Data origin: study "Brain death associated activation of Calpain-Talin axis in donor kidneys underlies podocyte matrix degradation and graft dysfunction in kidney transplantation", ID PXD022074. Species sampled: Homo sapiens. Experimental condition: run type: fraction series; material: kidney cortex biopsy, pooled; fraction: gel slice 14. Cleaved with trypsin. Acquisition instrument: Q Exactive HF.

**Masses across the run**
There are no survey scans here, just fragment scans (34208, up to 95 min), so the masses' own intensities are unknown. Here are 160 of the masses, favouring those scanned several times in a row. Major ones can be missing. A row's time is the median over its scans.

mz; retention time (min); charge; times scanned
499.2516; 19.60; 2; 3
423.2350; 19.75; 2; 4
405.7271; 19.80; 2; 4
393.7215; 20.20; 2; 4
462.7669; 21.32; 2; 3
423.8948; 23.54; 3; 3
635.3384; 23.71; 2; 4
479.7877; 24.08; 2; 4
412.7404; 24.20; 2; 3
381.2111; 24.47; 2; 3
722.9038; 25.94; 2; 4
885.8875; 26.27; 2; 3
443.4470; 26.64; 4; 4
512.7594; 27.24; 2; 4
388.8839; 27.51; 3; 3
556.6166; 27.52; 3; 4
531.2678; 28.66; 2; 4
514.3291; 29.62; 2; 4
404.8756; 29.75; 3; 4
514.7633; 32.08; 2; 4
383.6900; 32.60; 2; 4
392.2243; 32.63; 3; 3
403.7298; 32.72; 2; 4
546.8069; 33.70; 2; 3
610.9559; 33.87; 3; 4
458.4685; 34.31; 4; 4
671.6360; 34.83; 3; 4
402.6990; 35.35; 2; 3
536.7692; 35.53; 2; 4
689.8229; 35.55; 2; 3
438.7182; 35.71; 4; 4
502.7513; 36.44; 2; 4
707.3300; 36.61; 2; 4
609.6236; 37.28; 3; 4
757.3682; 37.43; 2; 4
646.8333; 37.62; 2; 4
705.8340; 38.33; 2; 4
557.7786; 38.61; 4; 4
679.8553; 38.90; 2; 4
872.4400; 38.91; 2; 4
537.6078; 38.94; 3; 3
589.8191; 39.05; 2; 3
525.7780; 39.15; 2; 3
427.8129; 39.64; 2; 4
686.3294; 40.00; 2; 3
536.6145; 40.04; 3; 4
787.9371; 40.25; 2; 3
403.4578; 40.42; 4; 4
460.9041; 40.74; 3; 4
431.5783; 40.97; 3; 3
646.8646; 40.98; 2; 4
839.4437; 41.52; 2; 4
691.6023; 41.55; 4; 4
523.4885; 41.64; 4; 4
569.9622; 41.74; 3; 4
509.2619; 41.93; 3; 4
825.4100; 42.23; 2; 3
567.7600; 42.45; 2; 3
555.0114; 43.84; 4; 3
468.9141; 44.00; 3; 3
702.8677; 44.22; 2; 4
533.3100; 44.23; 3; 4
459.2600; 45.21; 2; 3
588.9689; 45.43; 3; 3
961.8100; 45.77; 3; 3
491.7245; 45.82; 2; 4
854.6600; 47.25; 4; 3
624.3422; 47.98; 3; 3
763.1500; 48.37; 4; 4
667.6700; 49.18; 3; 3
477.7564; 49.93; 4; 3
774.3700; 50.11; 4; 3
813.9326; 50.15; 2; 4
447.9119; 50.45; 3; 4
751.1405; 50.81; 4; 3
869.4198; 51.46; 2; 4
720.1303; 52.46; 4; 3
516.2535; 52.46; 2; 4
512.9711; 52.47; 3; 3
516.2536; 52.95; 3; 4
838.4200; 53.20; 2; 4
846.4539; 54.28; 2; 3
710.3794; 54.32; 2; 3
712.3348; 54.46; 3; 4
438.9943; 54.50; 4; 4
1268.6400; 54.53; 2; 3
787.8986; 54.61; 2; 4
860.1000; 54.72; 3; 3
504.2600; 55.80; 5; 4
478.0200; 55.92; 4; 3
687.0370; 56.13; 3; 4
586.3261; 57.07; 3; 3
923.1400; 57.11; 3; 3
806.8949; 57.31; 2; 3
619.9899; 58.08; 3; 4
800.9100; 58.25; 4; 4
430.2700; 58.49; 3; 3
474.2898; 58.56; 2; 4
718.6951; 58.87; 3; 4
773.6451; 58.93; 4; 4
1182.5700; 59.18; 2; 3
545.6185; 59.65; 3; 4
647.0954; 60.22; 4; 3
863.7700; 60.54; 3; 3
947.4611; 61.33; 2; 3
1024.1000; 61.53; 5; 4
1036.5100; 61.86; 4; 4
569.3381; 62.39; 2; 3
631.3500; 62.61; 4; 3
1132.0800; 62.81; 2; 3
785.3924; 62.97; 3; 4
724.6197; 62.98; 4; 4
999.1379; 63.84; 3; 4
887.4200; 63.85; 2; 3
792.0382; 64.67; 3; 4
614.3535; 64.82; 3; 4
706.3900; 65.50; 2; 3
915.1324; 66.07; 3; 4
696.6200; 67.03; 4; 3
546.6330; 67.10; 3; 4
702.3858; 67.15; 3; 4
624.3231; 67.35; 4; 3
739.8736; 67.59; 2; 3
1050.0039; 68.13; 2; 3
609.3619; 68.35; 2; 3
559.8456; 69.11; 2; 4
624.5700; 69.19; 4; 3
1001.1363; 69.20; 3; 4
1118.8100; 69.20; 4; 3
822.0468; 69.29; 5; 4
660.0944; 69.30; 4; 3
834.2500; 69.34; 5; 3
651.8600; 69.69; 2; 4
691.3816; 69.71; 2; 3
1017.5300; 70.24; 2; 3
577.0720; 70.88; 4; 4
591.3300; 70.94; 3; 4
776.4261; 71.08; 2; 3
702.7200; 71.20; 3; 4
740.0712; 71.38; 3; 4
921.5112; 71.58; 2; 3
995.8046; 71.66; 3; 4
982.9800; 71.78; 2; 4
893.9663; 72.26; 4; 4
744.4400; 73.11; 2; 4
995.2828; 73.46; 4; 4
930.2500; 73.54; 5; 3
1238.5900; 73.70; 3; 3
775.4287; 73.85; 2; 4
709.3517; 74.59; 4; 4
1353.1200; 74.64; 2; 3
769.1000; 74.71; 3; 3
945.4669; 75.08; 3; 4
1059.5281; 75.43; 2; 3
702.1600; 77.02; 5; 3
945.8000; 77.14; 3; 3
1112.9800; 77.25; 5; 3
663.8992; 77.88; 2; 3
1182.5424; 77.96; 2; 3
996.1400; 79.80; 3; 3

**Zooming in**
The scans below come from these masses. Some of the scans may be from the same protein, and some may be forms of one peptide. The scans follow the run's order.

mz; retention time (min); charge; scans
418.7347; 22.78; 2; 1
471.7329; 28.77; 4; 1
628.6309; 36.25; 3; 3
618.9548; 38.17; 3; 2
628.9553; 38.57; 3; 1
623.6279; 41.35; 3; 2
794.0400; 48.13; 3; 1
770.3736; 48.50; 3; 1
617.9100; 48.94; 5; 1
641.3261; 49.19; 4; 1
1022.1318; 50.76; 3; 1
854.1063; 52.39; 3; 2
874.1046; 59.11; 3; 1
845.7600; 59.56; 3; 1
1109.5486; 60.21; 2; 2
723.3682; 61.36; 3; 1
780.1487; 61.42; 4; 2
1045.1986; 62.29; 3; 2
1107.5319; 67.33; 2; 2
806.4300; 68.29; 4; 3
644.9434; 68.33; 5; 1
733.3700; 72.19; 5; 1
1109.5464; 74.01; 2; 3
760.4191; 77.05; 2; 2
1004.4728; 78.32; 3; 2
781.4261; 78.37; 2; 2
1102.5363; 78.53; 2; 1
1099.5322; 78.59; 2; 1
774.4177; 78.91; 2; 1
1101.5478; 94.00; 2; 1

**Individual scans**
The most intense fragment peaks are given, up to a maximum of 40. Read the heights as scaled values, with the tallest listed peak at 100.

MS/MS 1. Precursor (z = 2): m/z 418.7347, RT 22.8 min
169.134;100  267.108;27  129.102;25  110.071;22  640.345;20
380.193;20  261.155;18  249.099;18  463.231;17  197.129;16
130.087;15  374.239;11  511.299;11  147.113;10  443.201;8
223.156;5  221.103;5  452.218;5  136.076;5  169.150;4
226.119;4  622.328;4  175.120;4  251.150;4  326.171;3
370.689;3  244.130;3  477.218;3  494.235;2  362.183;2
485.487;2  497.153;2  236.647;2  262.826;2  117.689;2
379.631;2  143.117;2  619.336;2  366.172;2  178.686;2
Explained peaks:
mz,ion
110.07,imm H
129.10,y1-H2O+
130.09,y1-NH3+
147.11,y1+
169.13,a2+
197.13,b2+
223.16,int(HI-CO)
244.13,y2-NH3+
249.10,int(EH-H2O)
251.15,int(HI)
261.16,y2+
267.11,int(EH)
326.17,b3+
362.18,int(EHI-H2O)
374.24,y3+
380.19,int(EHI)
463.23,b4+
494.24,int(EHIN)
511.30,y4+
622.33,y5-H2O+
640.35,y5+
Rank 1: [Delta:H(2)C(2)]-AVEHINK
Estimated confidence: fairly high, 85%
Runners-up: none found
Source protein: Alpha-enolase (ENO1, P06733)

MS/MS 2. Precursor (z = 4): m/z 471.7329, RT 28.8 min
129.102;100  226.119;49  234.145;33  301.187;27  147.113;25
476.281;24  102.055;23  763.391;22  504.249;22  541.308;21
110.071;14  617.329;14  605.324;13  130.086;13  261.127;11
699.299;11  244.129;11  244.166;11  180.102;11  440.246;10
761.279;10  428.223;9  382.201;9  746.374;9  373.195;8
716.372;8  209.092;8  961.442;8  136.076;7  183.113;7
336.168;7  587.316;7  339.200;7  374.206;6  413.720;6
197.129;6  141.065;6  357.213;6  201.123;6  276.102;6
Explained peaks:
mz,ion
102.06,imm E
129.10,y1-H2O+
130.09,y1-NH3+
147.11,y1+
201.12,a2+
234.15,y2+
339.20,b3-H2O+
357.21,b3+
373.20,y7-H2O++
382.20,y7++
476.28,y4+
504.25,int(DKLM[Oxidation])
587.32,y5-H2O+
605.32,y5+
617.33,b5+
699.30,y12-NH3++
746.37,y7-NH3+
763.39,y7+
Rank 1: IDKLM[Oxidation]IEM[Oxidation]DGTENKSK
Estimated confidence: fairly high, 90%
Runners-up: none found
Source protein: Alpha-enolase (ENO1, P06733)

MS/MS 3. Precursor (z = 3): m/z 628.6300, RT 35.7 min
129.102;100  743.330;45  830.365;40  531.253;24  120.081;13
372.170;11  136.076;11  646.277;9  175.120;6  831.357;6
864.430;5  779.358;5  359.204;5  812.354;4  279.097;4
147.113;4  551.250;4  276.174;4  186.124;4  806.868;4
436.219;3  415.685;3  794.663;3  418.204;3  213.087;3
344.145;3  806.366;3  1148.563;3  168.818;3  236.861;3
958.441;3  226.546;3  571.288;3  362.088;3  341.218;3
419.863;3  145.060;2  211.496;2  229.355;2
Explained peaks:
mz,ion
120.08,imm F
136.08,imm Y
145.06,b2+
175.12,y1+
186.12,int(GK)
213.09,int(PD)
279.10,int(YD)
344.15,int(DLD)
359.20,y3+
372.17,y6++
415.69,y7++
418.20,b4-H2O+
436.22,b4+
531.25,y4+
551.25,b5+
571.29,b10++
646.28,y5+
743.33,y6+
779.36,b7+
806.37,y13++
806.87,y13++ isotope
812.35,y7-H2O+
830.37,y7+
Rank 1: SGKYDLDFKSPDD[Carbamidomethyl]PSR
Estimated confidence: medium, 75%
Runners-up: none found
Source protein: Alpha-enolase (ENO1, P06733), if the peptide is right

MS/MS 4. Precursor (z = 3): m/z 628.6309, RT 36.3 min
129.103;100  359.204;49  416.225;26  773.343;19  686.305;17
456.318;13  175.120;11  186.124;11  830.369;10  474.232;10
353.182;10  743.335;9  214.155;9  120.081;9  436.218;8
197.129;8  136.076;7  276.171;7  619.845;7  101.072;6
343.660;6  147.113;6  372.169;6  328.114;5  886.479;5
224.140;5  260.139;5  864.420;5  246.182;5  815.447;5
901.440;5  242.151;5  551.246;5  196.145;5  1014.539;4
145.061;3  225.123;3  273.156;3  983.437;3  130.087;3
Explained peaks: no assignments
Rank 1: unassigned

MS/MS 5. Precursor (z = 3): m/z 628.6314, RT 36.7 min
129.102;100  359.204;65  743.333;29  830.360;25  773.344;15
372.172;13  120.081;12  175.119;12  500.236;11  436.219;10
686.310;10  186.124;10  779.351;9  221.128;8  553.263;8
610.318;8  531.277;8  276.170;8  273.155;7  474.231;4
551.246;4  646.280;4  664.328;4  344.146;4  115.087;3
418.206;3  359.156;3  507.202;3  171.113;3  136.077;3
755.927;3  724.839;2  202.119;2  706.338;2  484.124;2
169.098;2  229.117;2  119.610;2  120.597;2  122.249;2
Explained peaks:
mz,ion
120.08,imm F
136.08,imm Y
175.12,y1+
186.12,int(GK)
229.12,int(DL)
273.16,b3+
276.17,int(FK)
344.15,int(DLD)
359.20,y3+
372.17,y6++
418.21,b4-H2O+
436.22,b4+
474.23,y4+
551.25,b5+
553.26,y9++
646.28,y5+
664.33,b6+
724.84,y12++
743.33,y6+
779.35,b7+
830.36,y7+
Rank 1: SGKYDLDFKSPD[Carbamidomethyl]DPSR
Estimated confidence: medium, 70%
Runners-up: none found
Source protein: Alpha-enolase (ENO1, P06733), if the peptide is right

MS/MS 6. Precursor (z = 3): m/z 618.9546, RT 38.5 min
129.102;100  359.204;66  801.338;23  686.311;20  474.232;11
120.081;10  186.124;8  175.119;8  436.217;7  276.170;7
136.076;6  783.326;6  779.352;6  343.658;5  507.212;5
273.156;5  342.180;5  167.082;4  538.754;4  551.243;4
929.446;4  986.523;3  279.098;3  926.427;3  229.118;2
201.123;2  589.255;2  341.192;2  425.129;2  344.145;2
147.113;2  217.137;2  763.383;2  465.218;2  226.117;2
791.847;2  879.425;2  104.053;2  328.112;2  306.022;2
Explained peaks:
mz,ion
120.08,imm F
136.08,imm Y
175.12,y1+
186.12,int(GK)
201.12,int(DL-CO)
229.12,int(DL)
273.16,b3+
276.17,int(FK)
279.10,int(YD)
328.11,int(S[Formyl]PD)
341.19,y3-H2O+
342.18,y3-NH3+
343.66,y6++
344.15,int(DLD)
359.20,y3+
436.22,b4+
465.22,y8++
474.23,y4+
507.21,int(YDLD)
538.75,y9++
551.24,b5+
589.26,y5+
686.31,y6+
779.35,b7+
783.33,y7-H2O+
791.85,y13++
801.34,y7+
926.43,b8+
929.45,y8+
Rank 1: SGKYDLDFKS[Formyl]PDDPSR
Estimated confidence: fairly high, 90%
Runners-up: none found
Source protein: Alpha-enolase (ENO1, P06733)

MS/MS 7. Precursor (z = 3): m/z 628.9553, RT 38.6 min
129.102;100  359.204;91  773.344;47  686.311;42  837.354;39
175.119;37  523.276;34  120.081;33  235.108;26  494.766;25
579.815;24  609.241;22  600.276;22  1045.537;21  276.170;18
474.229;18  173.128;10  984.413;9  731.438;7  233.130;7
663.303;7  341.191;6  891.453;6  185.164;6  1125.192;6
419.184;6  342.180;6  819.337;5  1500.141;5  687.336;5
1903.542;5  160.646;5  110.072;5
Compared with scan 6, this peptide measures about 30.00 Da heavier. Shared peaks include that scan's y1+, y3+, y4+ and y6+.
Explained peaks:
mz,ion
120.08,imm F
175.12,y1+
276.17,int(FK)
341.19,y3-H2O+
342.18,y3-NH3+
359.20,y3+
419.18,b7++
474.23,y4+
600.28,b10++
609.24,b5+
686.31,y6+
773.34,y7+
819.34,b7-H2O+
837.35,b7+
984.41,b8+
Rank 1: SGK[Carboxymethyl]YDLDFKSPDDPSR
Estimated confidence: low, 60%
Runners-up: [Carboxymethyl]-SGKYDLDFKSPDDPSR - very low, 10%
Source protein: Alpha-enolase (ENO1, P06733), if the peptide is right

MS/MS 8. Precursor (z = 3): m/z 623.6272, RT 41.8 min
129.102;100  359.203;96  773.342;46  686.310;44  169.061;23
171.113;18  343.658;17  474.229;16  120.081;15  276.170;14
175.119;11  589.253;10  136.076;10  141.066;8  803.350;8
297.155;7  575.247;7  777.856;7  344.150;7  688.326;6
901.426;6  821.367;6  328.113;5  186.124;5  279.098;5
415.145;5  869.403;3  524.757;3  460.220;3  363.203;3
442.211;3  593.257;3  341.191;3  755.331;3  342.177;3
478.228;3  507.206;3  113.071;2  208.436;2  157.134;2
Against scan 6, this peptide measures about 14.02 Da heavier. Recurring here: that scan's y1+, y3+, y4+, y5+, y6+ and y6++.
Explained peaks:
mz,ion
120.08,imm F
136.08,imm Y
169.06,b2-H2O+
175.12,y1+
186.12,int(GK)
276.17,int(FK)
279.10,int(YD)
297.16,b3-H2O+
328.11,int(PDD)
341.19,y3-H2O+
342.18,y3-NH3+
343.66,y6++
359.20,y3+
363.20,int(FKS)
415.15,int(SPDD)
460.22,b4-H2O+
474.23,y4+
478.23,b4+
507.21,int(YDLD)
524.76,y9++
575.25,b5-H2O+
589.25,y5+
593.26,b5+
686.31,y6+
688.33,b6-H2O+
755.33,y7-H2O+
773.34,y7+
777.86,y13++
803.35,b7-H2O+
821.37,b7+
Rank 1: [Acetyl]-SGKYDLDFKSPDDPSR
Estimated confidence: fairly high, 90%
Runners-up: none found
Source protein: Alpha-enolase (ENO1, P06733)

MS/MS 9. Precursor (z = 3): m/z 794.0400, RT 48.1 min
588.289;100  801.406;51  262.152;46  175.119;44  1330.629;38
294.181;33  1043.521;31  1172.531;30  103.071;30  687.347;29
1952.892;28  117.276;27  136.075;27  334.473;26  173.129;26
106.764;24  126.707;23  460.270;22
Explained peaks:
mz,ion
136.08,imm Y
173.13,a2+
175.12,y1+
588.29,y4+
687.35,y5+
801.41,y6+
1043.52,y8+
1330.63,y11+
Rank 1: TVM[Oxidation]AHGC[Carbamidomethyl]YLSAEELNVFHER picked at isotope +1
Estimated confidence: fairly high, 90%
Runners-up: none found
Source protein: Guanine deaminase (GDA, Q9Y2T3)

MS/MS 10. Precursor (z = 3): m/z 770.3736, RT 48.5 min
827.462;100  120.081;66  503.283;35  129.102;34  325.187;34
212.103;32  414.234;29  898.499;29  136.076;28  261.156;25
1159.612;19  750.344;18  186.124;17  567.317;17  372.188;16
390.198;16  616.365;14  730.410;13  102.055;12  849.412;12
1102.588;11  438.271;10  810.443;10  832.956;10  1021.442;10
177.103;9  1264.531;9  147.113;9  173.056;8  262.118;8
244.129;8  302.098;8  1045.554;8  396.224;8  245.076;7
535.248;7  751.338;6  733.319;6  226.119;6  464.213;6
Explained peaks:
mz,ion
102.06,imm E
120.08,imm F
129.10,y1-H2O+
136.08,imm Y
147.11,y1+
173.06,int(GD)
186.12,int(GK)
212.10,int(PN)
244.13,y2-NH3+
245.08,int(DE)
261.16,y2+
262.12,int(GGF)
302.10,int(GDE)
325.19,int(PNI)
372.19,y3-H2O+
390.20,y3+
396.22,int(APNI)
414.23,y7++
438.27,int(PNIL)
464.21,b4+
503.28,y4+
535.25,b5+
567.32,int(PNILE)
616.37,y5+
730.41,y6+
733.32,b7-NH3+
750.34,b7+
810.44,y7-NH3+
827.46,y7+
849.41,b8+
898.50,y8+
1045.55,y9+
1102.59,y10+
1159.61,y11+
1264.53,b13+
Rank 1: YGKDATNVGDEGGFAPNILENK
Estimated confidence: high, 99%
Runners-up: none found
Source protein: Alpha-enolase (ENO1, P06733)

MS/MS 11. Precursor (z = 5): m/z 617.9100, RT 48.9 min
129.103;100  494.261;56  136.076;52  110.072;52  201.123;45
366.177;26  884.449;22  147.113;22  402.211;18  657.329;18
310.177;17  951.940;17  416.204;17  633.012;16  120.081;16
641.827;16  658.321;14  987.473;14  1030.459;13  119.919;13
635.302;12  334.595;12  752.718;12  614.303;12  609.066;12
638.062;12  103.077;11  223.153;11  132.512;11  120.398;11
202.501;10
Explained peaks:
mz,ion
110.07,imm H
129.10,y1-H2O+
136.08,imm Y
147.11,y1+
201.12,a2+
310.18,y2+
366.18,b3+
416.20,b7++
494.26,y4+
614.30,precursor-NH3^5
657.33,y5+
884.45,y7+
951.94,b16++
987.47,b17++
Rank 1: DLHIQSHISENRDEVEAVKNLYPSYK picked at isotope +1
Estimated confidence: medium, 75%
Runners-up: DLHIQSHISEN[Deamidated]RDEVEAVKNLYPSYK - very low, 10%; DLHIQSHISENRDEVEAVKN[Deamidated]LYPSYK - very low, 5%
Source protein: Guanine deaminase (GDA, Q9Y2T3)

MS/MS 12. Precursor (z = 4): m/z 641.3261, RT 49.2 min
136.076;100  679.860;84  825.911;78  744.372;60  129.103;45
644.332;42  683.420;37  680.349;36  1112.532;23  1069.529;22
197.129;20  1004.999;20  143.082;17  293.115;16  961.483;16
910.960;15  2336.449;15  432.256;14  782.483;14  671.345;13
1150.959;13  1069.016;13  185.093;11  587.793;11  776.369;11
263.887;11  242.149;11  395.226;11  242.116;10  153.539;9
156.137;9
Explained peaks:
mz,ion
136.08,imm Y
143.08,b2+
185.09,int(PS)
197.13,int(VP)
242.15,b3+
293.12,int(YE)
432.26,y3+
587.79,y9++
644.33,y10++
671.35,y11-NH3++
679.86,y11++
744.37,y12++
776.37,y6+
825.91,y13++
910.96,y15++
961.48,y16++
1005.00,y17++
1069.02,y19++
1112.53,y20++
Rank 1: AAVPSGASTGIYEALELRDNDKT[Formyl]R
Estimated confidence: low, 45%
Runners-up: AAVPSGASTGIYEALELRDNDK[Formyl]TR - low, 45%
Source protein: Alpha-enolase (ENO1, P06733)

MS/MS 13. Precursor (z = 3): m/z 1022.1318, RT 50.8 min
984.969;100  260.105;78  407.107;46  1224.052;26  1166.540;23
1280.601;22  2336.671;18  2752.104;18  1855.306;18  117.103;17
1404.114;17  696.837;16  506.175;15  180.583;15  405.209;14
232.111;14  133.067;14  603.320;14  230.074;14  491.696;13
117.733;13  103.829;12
Explained peaks:
mz,ion
232.11,a2+
260.11,b2+
405.21,y3+
407.11,int(C[Carbamidomethyl]MD)
506.18,b4+
984.97,y16++
1166.54,y19++
Rank 1: VC[Carbamidomethyl]MDLNDTFPEYKETTEESIKETER
Estimated confidence: low, 60%
Runners-up: none found
Source protein: Guanine deaminase (GDA, Q9Y2T3), if the peptide is right

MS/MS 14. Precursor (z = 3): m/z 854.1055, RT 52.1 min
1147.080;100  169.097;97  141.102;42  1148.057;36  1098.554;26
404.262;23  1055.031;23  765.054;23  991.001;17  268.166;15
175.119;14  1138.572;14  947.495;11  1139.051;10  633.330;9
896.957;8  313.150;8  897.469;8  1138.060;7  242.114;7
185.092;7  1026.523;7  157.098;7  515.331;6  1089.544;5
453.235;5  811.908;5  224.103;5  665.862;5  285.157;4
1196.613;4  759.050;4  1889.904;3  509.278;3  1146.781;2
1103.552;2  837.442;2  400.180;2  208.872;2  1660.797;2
Explained peaks:
mz,ion
141.10,a2+
157.10,int(PS-CO)
169.10,b2+
175.12,y1+
185.09,int(PS)
224.10,int(PSG-H2O)
242.11,int(PSG)
268.17,b3+
313.15,int(PSGA)
400.18,int(PSGAS)
404.26,y3+
509.28,b6+
633.33,y5+
665.86,y11++
765.05,y21+++
811.91,y13++
896.96,y15++
947.50,y16++
991.00,y17++
1026.52,y18++
1055.03,y19++
1089.54,y20-H2O++
1098.55,y20++
1138.06,y21-H2O++
1138.57,y21-NH3++
1147.08,y21++
1196.61,y22++
Rank 1: [Delta:H(2)C(2)]-AAVPSGASTGIYEALELRDNDKTR
Estimated confidence: fairly high, 85%
Runners-up: none found
Source protein: Alpha-enolase (ENO1, P06733)

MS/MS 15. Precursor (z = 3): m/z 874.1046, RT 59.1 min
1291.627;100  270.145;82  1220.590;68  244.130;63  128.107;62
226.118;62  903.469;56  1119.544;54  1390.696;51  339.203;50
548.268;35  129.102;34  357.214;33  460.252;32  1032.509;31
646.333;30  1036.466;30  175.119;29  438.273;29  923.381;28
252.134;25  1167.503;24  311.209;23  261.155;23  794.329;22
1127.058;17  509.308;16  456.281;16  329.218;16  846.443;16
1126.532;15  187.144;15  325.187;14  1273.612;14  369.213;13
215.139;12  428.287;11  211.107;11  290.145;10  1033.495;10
Explained peaks:
mz,ion
128.11,a1+
129.10,y1-H2O+
244.13,y2-NH3+
252.13,b2-H2O+
261.16,y2+
270.15,b2+
357.21,int(KID)
369.21,b3+
548.27,y5+
794.33,y7+
923.38,y8+
1036.47,y9+
1126.53,y19++
1167.50,y10+
Rank 1: [Acetyl]-LNVTEQEKIDKLMIEMDGTENK
Estimated confidence: low, 40%
Runners-up: none found
Source protein: Alpha-enolase (ENO1, P06733), if the peptide is right

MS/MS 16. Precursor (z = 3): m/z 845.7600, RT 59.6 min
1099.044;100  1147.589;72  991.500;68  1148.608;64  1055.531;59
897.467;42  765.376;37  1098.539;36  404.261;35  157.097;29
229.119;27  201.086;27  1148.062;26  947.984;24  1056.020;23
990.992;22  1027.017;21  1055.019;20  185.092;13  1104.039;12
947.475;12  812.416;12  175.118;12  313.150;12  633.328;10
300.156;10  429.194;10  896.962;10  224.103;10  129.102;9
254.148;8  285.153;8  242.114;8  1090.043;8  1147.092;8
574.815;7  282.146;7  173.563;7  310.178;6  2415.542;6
Explained peaks:
mz,ion
157.10,int(PS-CO)
175.12,y1+
185.09,int(PS)
201.09,int(EA)
224.10,int(PSG-H2O)
242.11,int(PSG)
313.15,int(PSGA)
404.26,y3+
812.42,y13++
897.47,y15++
947.98,y16++
991.50,y17++
1027.02,y18++
1055.53,y19++
1090.04,y20-H2O++
1099.04,y20++
1147.59,y9+
Rank 1: AAVPSGASTGIYEALELRDN[Deamidated]DKTR
Estimated confidence: very low, 25%
Runners-up: none found
Source protein: Alpha-enolase (ENO1, P06733), if the peptide is right

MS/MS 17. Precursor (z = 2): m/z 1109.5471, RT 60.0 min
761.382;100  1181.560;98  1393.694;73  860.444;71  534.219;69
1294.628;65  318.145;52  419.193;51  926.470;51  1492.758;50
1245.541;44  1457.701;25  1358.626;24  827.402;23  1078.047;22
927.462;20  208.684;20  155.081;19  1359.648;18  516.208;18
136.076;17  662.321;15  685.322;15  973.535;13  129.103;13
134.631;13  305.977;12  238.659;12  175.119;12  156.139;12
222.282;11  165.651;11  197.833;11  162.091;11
Explained peaks:
mz,ion
136.08,imm Y
155.08,b2+
175.12,y1+
318.15,b3+
419.19,b4+
516.21,b5-H2O+
534.22,b5+
662.32,b6+
685.32,y5+
761.38,b7+
827.40,y7+
860.44,b8+
926.47,y8+
973.54,b9+
1181.56,y11-CH4SO+
1245.54,y11+
1358.63,y12+
1457.70,y13+
Rank 1: [Delta:H(2)C(2)]-AGYTDKVVIGM[Oxidation]DVAASEFFR
Estimated confidence: fairly high, 90%
Runners-up: none found
Source protein: Alpha-enolase (ENO1, P06733)

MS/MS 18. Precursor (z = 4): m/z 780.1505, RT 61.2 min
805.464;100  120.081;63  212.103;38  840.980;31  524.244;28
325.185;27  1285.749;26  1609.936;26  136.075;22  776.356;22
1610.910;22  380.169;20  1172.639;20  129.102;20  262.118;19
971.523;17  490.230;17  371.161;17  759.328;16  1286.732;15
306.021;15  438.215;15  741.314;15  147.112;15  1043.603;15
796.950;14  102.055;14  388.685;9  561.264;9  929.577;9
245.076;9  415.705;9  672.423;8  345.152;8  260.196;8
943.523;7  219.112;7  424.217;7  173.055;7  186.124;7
Explained peaks:
mz,ion
102.06,imm E
120.08,imm F
129.10,y1-H2O+
136.08,imm Y
147.11,y1+
173.06,int(GD)
186.12,int(GK)
212.10,int(PN)
219.11,a2+
245.08,int(DE)
260.20,y2+
262.12,int(GGF)
325.19,int(PNI)
380.17,b7-NH3++
388.69,b7++
438.22,b8++
490.23,b4+
524.24,b10++
561.26,b5+
672.42,y6+
759.33,b7-NH3+
776.36,b7+
796.95,y14-NH3++
805.46,y14++
840.98,y15++
929.58,y8+
971.52,y18++
1043.60,y9+
1172.64,y10+
1285.75,y11+
1609.94,y14+
Rank 1: [Delta:H(2)C(2)]-YGKDATNVGDEGGFAPNILENKEGLELLK
Estimated confidence: fairly high, 85%
Runners-up: none found
Source protein: Alpha-enolase (ENO1, P06733)

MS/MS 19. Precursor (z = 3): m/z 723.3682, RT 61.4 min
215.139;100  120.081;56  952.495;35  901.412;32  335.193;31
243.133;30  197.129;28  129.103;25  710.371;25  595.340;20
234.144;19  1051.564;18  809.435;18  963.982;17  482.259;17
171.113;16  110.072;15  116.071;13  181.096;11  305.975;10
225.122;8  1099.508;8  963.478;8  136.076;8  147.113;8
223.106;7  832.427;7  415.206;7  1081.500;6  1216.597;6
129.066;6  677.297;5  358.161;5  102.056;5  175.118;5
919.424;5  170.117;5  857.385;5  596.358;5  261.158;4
Explained peaks:
mz,ion
102.06,a1+
120.08,imm F
129.10,y1-H2O+
147.11,y1+
215.14,a2+
225.12,b2-H2O+
234.14,y2+
243.13,b2+
261.16,int(IF)
335.19,y3+
358.16,int(E[Methyl]VD)
415.21,int(SRGN)
482.26,y4+
595.34,y5+
710.37,y6+
809.44,y7+
832.43,y15++
901.41,b8-H2O+
919.42,b8+
952.50,y8+
963.48,y17++
963.98,y17++ isotope
1051.56,y9+
1099.51,b10-H2O+
1216.60,b11+
Rank 1: EIFDSRGNPTVE[Methyl]VDLFTSK
Estimated confidence: fairly high, 90%
Runners-up: none found
Source protein: Alpha-enolase (ENO1, P06733)

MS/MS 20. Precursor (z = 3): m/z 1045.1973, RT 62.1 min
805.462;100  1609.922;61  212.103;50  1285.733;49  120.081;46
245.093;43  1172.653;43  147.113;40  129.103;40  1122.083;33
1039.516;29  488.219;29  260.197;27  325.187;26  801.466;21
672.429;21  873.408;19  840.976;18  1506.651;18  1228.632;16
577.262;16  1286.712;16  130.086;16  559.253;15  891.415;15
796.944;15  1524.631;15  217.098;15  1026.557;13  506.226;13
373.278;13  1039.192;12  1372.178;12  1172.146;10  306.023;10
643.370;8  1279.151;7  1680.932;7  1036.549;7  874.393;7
Compared with scan 18, this peptide measures about 16.00 Da heavier. Shared peaks include scan 18's y1+, y2+, y6+, y10+, y11+, y14+, y14++ and y15++. Moved by the same mass: scan 18's b4+ to 506.23, b5+ to 577.26.
Explained peaks:
mz,ion
120.08,imm F
129.10,y1-H2O+
130.09,y1-NH3+
147.11,y1+
212.10,int(PN)
245.09,b2-H2O+
260.20,y2+
325.19,int(PNI)
373.28,y3+
488.22,b4-H2O+
506.23,b4+
559.25,b5-H2O+
577.26,b5+
643.37,y11++
672.43,y6+
796.94,y14-NH3++
801.47,y7+
805.46,y14++
840.98,y15++
873.41,b8-H2O+
874.39,b8-NH3+
891.42,b8+
1039.19,precursor-H2O+++
1039.52,precursor-NH3+++
1122.08,y21++
1172.65,y10+
1228.63,y23++
1279.15,y24++
1285.73,y11+
1372.18,y26++
1506.65,b15-H2O+
1524.63,b15+
1609.92,y14+
1680.93,y15+
Rank 1: [Acetyl]-YGKDATNVGDEGGFAPNILENKEGLELLK
Estimated confidence: fairly high, 90%
Runners-up: none found
Source protein: Alpha-enolase (ENO1, P06733)

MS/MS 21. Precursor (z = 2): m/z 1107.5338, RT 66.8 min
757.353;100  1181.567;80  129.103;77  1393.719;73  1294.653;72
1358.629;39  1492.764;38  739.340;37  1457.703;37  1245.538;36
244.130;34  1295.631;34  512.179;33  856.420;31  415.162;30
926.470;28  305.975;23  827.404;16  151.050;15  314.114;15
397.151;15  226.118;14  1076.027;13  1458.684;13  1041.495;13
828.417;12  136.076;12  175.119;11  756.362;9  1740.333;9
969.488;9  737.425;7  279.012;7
Explained peaks: no assignments
Rank 1: not identified

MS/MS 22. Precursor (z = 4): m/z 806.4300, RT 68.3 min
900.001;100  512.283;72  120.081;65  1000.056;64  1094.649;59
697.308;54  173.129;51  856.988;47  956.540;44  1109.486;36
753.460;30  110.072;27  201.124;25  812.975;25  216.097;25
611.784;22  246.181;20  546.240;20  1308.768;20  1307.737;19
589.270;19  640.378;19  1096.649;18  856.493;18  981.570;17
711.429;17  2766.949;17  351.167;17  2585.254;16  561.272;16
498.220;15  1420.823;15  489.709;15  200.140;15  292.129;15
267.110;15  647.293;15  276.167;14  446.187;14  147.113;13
Explained peaks:
mz,ion
110.07,imm H
120.08,imm F
147.11,y1+
173.13,int(SI-CO)
201.12,int(SI)
216.10,b3+
246.18,y2+
267.11,int(HE)
292.13,int(SGF)
446.19,b9-NH3++
489.71,b10-NH3++
498.22,b10++
512.28,y4+
546.24,b11-H2O++
611.78,b12++
640.38,y5+
697.31,b7+
753.46,y6+
812.98,y14++
856.49,y15++
856.99,y15++ isotope
900.00,y16++
956.54,y17++
981.57,y8+
1000.06,y18++
1094.65,y9+
1109.49,b11+
Rank 1: GASIAHC[Carbamidomethyl]PNSNLSLSSGFLNVLEVLKHEVK picked at isotope +2
Estimated confidence: high, 99%
Runners-up: none found
Source protein: Guanine deaminase (GDA, Q9Y2T3)

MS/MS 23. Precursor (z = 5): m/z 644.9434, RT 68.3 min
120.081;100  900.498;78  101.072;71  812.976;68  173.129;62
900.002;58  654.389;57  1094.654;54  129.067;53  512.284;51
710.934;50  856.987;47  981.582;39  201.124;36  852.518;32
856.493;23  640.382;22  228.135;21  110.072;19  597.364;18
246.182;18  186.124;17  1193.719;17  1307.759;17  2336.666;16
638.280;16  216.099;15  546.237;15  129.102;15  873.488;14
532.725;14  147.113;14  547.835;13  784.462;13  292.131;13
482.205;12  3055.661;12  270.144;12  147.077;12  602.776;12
Explained peaks:
mz,ion
101.07,a2+
110.07,imm H
120.08,imm F
129.07,b2+
129.10,y1-H2O+
147.11,y1+
173.13,int(SI-CO)
201.12,int(SI)
216.10,b3+
228.14,int(NL)
246.18,y2+
292.13,int(SGF)
512.28,y4+
546.24,b11-H2O++
547.84,y9++
597.36,y10++
602.78,b12-H2O++
640.38,y5+
654.39,y11++
710.93,y12++
784.46,y13++
812.98,y14++
852.52,y7+
856.49,y15++
900.00,y16++
900.50,y16++ isotope
981.58,y8+
1094.65,y9+
1193.72,y10+
1307.76,y11+
Rank 1: GASIAHC[Carbamidomethyl]PNSNLSLSSGFLNVLEVLKHEVK
Estimated confidence: high, 99%
Runners-up: none found
Source protein: Guanine deaminase (GDA, Q9Y2T3)

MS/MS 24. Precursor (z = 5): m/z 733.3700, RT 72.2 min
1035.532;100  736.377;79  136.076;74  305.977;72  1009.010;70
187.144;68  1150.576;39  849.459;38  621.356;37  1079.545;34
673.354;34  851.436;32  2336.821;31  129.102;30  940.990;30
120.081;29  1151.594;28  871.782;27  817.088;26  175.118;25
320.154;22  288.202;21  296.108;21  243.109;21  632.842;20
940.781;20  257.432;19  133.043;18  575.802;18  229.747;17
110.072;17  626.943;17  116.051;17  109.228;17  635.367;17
Explained peaks:
mz,ion
110.07,imm H
120.08,imm F
133.04,imm C(cam)
136.08,imm Y
175.12,y1+
187.14,a2+
575.80,y10++
635.37,y5+
817.09,y22+++
851.44,y7+
1009.01,y18++
1079.55,y9+
1150.58,y10+
1151.59,y21++
Rank 1: TLKN[Deamidated]GTTTAC[Carbamidomethyl]YFATIHTDSSLLLADITDKFGQR picked at isotope +2
Estimated confidence: medium, 80%
Runners-up: TLKNGTTTAC[Carbamidomethyl]YFATIHTDSSLLLADITDKFGQR picked at isotope +3 - very low, 10%
Source protein: Guanine deaminase (GDA, Q9Y2T3)

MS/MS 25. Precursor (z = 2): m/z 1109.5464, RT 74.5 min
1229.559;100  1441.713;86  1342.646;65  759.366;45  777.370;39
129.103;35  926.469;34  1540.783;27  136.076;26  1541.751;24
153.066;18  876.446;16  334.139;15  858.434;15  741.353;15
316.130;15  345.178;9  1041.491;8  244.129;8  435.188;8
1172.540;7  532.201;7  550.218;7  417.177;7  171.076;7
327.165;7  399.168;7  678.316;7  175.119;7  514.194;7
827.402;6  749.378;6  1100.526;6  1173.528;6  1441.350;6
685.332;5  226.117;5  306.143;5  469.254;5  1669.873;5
Same precursor as scan 17, but 14 min later. A modification may sit on another residue here, which would move the fragments between the two sites. The peaks in common include that scan's y1+, y5+, y7+ and y8+.
Explained peaks:
mz,ion
136.08,imm Y
153.07,b2-H2O+
171.08,b2+
175.12,y1+
244.13,int(DK)
306.14,a3+
316.13,b3-H2O+
327.17,int(TDK-H2O)
334.14,b3+
345.18,int(TDK)
417.18,b4-H2O+
435.19,b4+
469.25,y3+
532.20,b5-H2O+
550.22,b5+
678.32,b6+
685.33,y5+
749.38,a7+
759.37,b7-H2O+
777.37,b7+
827.40,y7+
858.43,b8-H2O+
876.45,b8+
926.47,y8+
1041.49,y9+
1172.54,y10+
1229.56,y11+
1342.65,y12+
1441.71,y13+
1540.78,y14+
Rank 1: [Acetyl]-AGYTDKVVIGMDVAASEFFR
Estimated confidence: fairly high, 90%
Runners-up: none found
Source protein: Alpha-enolase (ENO1, P06733)

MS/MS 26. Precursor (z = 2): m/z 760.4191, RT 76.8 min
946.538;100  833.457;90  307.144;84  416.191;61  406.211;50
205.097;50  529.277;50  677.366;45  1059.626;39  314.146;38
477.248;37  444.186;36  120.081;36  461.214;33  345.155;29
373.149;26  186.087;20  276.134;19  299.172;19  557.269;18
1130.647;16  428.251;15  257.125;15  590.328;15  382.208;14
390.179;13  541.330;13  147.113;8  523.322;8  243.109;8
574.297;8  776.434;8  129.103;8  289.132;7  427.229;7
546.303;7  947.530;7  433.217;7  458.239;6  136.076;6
Explained peaks:
mz,ion
120.08,imm F
129.10,y1-H2O+
147.11,y1+
186.09,int(AN)
205.10,b2+
243.11,int(GAN)
257.13,int(ANA)
276.13,b3+
289.13,y2-H2O+
299.17,int(NAI)
307.14,y2+
314.15,int(GANA)
373.15,b4-NH3+
390.18,b4+
406.21,y3+
433.22,a5+
444.19,b5-NH3+
461.21,b5+
477.25,y4+
546.30,a6+
557.27,b6-NH3+
574.30,b6+
590.33,y5+
677.37,y6+
776.43,y7+
833.46,y8+
946.54,y9+
1059.63,y10+
Rank 1: FGANAILGVSLAVC[Carbamidomethyl]K
Estimated confidence: high, 99%
Runners-up: none found
Source protein: Alpha-enolase (ENO1, P06733) (or a close relative)

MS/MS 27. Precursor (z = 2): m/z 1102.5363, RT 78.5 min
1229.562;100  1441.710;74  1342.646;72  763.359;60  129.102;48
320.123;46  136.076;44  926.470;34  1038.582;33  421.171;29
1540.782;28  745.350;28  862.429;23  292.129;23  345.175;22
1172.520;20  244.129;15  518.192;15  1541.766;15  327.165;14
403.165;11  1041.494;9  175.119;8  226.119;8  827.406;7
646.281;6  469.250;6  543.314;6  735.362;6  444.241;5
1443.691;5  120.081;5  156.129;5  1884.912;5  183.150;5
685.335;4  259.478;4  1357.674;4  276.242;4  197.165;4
Relative to scan 25, the neutral mass is about 14.02 Da lighter. Shared peaks include scan 25's y5+, y7+, y8+, y9+, y11+, y12+, y13+ and y14+. Shifted by that mass: that scan's b3+ to 320.12, b4+ to 421.17, b7+ to 763.36, b8+ to 862.43.
Explained peaks:
mz,ion
120.08,imm F
136.08,imm Y
175.12,y1+
244.13,int(DK)
292.13,a3+
320.12,b3+
327.17,int(TDK-H2O)
345.18,int(TDK)
403.17,b4-H2O+
421.17,b4+
444.24,int(TDKV)
469.25,y3+
518.19,b5-H2O+
646.28,b6-H2O+
685.34,y5+
735.36,a7+
745.35,b7-H2O+
763.36,b7+
827.41,y7+
862.43,b8+
926.47,y8+
1041.49,y9+
1229.56,y11+
1342.65,y12+
1441.71,y13+
1540.78,y14+
Rank 1: [Formyl]-AGYTDKVVIGMDVAASEFFR
Estimated confidence: fairly high, 85%
Runners-up: none found
Source protein: Alpha-enolase (ENO1, P06733)

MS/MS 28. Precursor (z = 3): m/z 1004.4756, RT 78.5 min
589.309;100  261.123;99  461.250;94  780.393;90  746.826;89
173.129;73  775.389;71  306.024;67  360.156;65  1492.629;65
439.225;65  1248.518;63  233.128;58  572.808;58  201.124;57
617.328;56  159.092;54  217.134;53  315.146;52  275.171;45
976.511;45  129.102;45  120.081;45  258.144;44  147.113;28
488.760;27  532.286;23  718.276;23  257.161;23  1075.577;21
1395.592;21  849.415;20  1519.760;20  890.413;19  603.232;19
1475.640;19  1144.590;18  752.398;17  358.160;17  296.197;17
Explained peaks:
mz,ion
120.08,imm F
129.10,y1-H2O+
147.11,y1+
159.09,imm W
173.13,int(SI-CO)
201.12,int(SI)
233.13,a2+
257.16,y2-H2O+
258.14,y2-NH3+
261.12,b2+
275.17,y2+
296.20,int(PVV)
315.15,int(WQ)
358.16,int(IED)
360.16,int(DPF)
439.23,b7++
461.25,y3+
488.76,b8++
532.29,y4+
572.81,b10-H2O++
589.31,y5+
617.33,b5+
746.83,y12++
752.40,a6+
775.39,y6+
780.39,b6+
890.41,y7+
976.51,b8+
1075.58,b9+
1144.59,b10-H2O+
1248.52,y10+
1395.59,y11+
1519.76,b13+
Rank 1: [Delta:H(2)C(2)]-SFIKDYPVVSIEDPFDQDDWGAWQK
Estimated confidence: medium, 80%
Runners-up: none found
Source protein: Alpha-enolase (ENO1, P06733), if the peptide is right

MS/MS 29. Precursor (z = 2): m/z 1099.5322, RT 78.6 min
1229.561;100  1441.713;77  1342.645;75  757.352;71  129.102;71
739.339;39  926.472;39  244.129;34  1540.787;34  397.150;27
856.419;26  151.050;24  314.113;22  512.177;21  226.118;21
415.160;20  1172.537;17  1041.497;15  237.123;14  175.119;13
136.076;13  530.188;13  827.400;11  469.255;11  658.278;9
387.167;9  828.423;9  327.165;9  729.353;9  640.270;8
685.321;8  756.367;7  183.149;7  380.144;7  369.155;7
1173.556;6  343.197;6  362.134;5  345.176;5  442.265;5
Explained peaks: no assignments
Rank 1: unknown

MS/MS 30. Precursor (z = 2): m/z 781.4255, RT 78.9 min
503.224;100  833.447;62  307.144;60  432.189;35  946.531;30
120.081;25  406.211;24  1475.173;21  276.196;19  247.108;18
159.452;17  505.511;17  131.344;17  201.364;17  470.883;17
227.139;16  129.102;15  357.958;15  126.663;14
Compared with scan 26, the neutral mass is about 42.01 Da heavier. Shared peaks include scan 26's y2+, y3+, y8+ and y9+. Moved by the same mass: that scan's b2+ to 247.11, b4+ to 432.19, b5+ to 503.22.
Explained peaks:
mz,ion
120.08,imm F
129.10,y1-H2O+
247.11,b2+
307.14,y2+
406.21,y3+
432.19,b4+
503.22,b5+
833.45,y8+
946.53,y9+
Rank 1: [Acetyl]-FGANAILGVSLAVC[Carbamidomethyl]K
Estimated confidence: fairly high, 90%
Runners-up: none found
Source protein: Alpha-enolase (ENO1, P06733) (or a close relative)

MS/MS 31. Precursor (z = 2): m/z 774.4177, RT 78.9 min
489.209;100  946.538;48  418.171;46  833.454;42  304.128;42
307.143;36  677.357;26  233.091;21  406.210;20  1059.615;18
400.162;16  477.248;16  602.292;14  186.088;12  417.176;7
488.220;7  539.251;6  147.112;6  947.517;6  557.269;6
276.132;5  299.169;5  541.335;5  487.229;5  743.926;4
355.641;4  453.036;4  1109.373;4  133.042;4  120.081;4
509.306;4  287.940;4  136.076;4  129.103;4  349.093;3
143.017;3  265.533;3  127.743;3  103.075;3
Against scan 26, the neutral mass is about 28.00 Da heavier. The peaks in common include that scan's y1+, y2+, y3+, y4+, y6+, y8+, y9+ and y10+. Moved by the same mass: scan 26's b2+ to 233.09, b3+ to 304.13, b4+ to 418.17, b5+ to 489.21, b6+ to 602.29.
Explained peaks:
mz,ion
120.08,imm F
129.10,y1-H2O+
133.04,imm C(cam)
147.11,y1+
186.09,int(AN)
233.09,b2+
276.13,a3+
299.17,int(NAI)
304.13,b3+
307.14,y2+
400.16,b4-H2O+
406.21,y3+
418.17,b4+
477.25,y4+
489.21,b5+
602.29,b6+
677.36,y6+
833.45,y8+
946.54,y9+
1059.62,y10+
Rank 1: [Formyl]-FGANAILGVSLAVC[Carbamidomethyl]K
Estimated confidence: fairly high, 90%
Runners-up: none found
Source protein: Alpha-enolase (ENO1, P06733) (or a close relative)

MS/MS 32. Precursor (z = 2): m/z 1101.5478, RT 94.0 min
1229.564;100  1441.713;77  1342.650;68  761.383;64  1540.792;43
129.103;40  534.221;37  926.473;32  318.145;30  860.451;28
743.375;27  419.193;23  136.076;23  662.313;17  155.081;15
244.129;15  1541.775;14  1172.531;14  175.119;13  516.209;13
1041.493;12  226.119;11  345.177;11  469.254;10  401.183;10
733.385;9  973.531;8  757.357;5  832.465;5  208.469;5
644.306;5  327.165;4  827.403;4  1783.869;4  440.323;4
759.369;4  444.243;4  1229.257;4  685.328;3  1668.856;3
Relative to scan 17, the neutral mass is about 16.00 Da lighter. The peaks in common include that scan's b6+, b7+, b8+, b9+, y1+, y5+, y7+ and y8+. Moved by the same mass: that scan's y11+ to 1229.56, y12+ to 1342.65, y13+ to 1441.71.
Explained peaks:
mz,ion
136.08,imm Y
155.08,b2+
175.12,y1+
244.13,int(DK)
318.15,b3+
327.17,int(TDK-H2O)
345.18,int(TDK)
401.18,b4-H2O+
419.19,b4+
440.32,int(KVVI)
444.24,int(TDKV)
469.25,y3+
516.21,b5-H2O+
534.22,b5+
644.31,b6-H2O+
662.31,b6+
685.33,y5+
733.39,a7+
743.38,b7-H2O+
761.38,b7+
827.40,y7+
860.45,b8+
926.47,y8+
973.53,b9+
1041.49,y9+
1172.53,y10+
1229.56,y11+
1342.65,y12+
1441.71,y13+
1540.79,y14+
1668.86,y15+
Rank 1: [Delta:H(2)C(2)]-AGYTDKVVIGMDVAASEFFR
Estimated confidence: fairly high, 90%
Runners-up: none found
Source protein: Alpha-enolase (ENO1, P06733)

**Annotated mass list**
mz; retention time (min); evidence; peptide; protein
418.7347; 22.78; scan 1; [Delta:H(2)C(2)]-AVEHINK; ENO1
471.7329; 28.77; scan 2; IDKLM[Oxidation]IEM[Oxidation]DGTENKSK; ENO1
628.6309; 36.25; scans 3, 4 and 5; SGKYDLDFKSPDD[Carbamidomethyl]PSR (uncertain); ENO1, if the peptide is right
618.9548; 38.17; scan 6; SGKYDLDFKS[Formyl]PDDPSR; ENO1
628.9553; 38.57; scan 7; SGK[Carboxymethyl]YDLDFKSPDDPSR (uncertain); ENO1, if the peptide is right
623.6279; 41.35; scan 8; [Acetyl]-SGKYDLDFKSPDDPSR; ENO1
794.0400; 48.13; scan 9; TVM[Oxidation]AHGC[Carbamidomethyl]YLSAEELNVFHER picked at isotope +1; GDA
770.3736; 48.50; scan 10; YGKDATNVGDEGGFAPNILENK; ENO1
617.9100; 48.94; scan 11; DLHIQSHISENRDEVEAVKNLYPSYK picked at isotope +1 (uncertain); GDA
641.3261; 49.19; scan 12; AAVPSGASTGIYEALELRDNDKT[Formyl]R (site uncertain); ENO1
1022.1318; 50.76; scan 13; VC[Carbamidomethyl]MDLNDTFPEYKETTEESIKETER (uncertain); GDA, if the peptide is right
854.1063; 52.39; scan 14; [Delta:H(2)C(2)]-AAVPSGASTGIYEALELRDNDKTR; ENO1
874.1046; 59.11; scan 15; [Acetyl]-LNVTEQEKIDKLMIEMDGTENK (only a guess); ENO1, if the peptide is right
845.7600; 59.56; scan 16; AAVPSGASTGIYEALELRDN[Deamidated]DKTR (only a guess); ENO1, if the peptide is right
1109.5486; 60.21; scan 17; [Delta:H(2)C(2)]-AGYTDKVVIGM[Oxidation]DVAASEFFR; ENO1
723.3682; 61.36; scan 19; EIFDSRGNPTVE[Methyl]VDLFTSK; ENO1
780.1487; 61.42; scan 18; [Delta:H(2)C(2)]-YGKDATNVGDEGGFAPNILENKEGLELLK; ENO1
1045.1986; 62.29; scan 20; [Acetyl]-YGKDATNVGDEGGFAPNILENKEGLELLK; ENO1
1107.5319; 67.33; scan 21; unknown; -
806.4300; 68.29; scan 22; GASIAHC[Carbamidomethyl]PNSNLSLSSGFLNVLEVLKHEVK picked at isotope +2; GDA
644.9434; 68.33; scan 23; GASIAHC[Carbamidomethyl]PNSNLSLSSGFLNVLEVLKHEVK; GDA
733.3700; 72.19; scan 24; TLKN[Deamidated]GTTTAC[Carbamidomethyl]YFATIHTDSSLLLADITDKFGQR picked at isotope +2 (uncertain); GDA
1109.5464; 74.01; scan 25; [Acetyl]-AGYTDKVVIGMDVAASEFFR; ENO1
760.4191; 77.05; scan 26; FGANAILGVSLAVC[Carbamidomethyl]K; ENO1 (or a close relative)
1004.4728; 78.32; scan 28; [Delta:H(2)C(2)]-SFIKDYPVVSIEDPFDQDDWGAWQK (uncertain); ENO1, if the peptide is right
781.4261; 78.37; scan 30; [Acetyl]-FGANAILGVSLAVC[Carbamidomethyl]K; ENO1 (or a close relative)
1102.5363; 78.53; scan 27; [Formyl]-AGYTDKVVIGMDVAASEFFR; ENO1
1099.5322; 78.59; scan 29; unknown; -
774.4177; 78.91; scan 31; [Formyl]-FGANAILGVSLAVC[Carbamidomethyl]K; ENO1 (or a close relative)
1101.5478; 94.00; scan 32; [Delta:H(2)C(2)]-AGYTDKVVIGMDVAASEFFR; ENO1

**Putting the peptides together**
- Scans 1, 2, 6, 8, 10, 12, 14, 17, 18, 19, 20, 25, 26, 27, 30, 31 and 32: 9 peptides of Alpha-enolase (ENO1, P06733). These scans cover residues 10-28, 33-56, 65-71, 90-120, 200-228 and 234-269 of its 434 residues. 1 of the peptides could also come from a close relative. Scans 3, 5, 7, 15, 16 and 28 may belong here too.
- Scans 9, 11, 22, 23 and 24: 4 peptides of Guanine deaminase (GDA, Q9Y2T3). These scans cover residues 131-163, 234-259 and 275-324 of its 454 residues. Scan 13 may belong here too.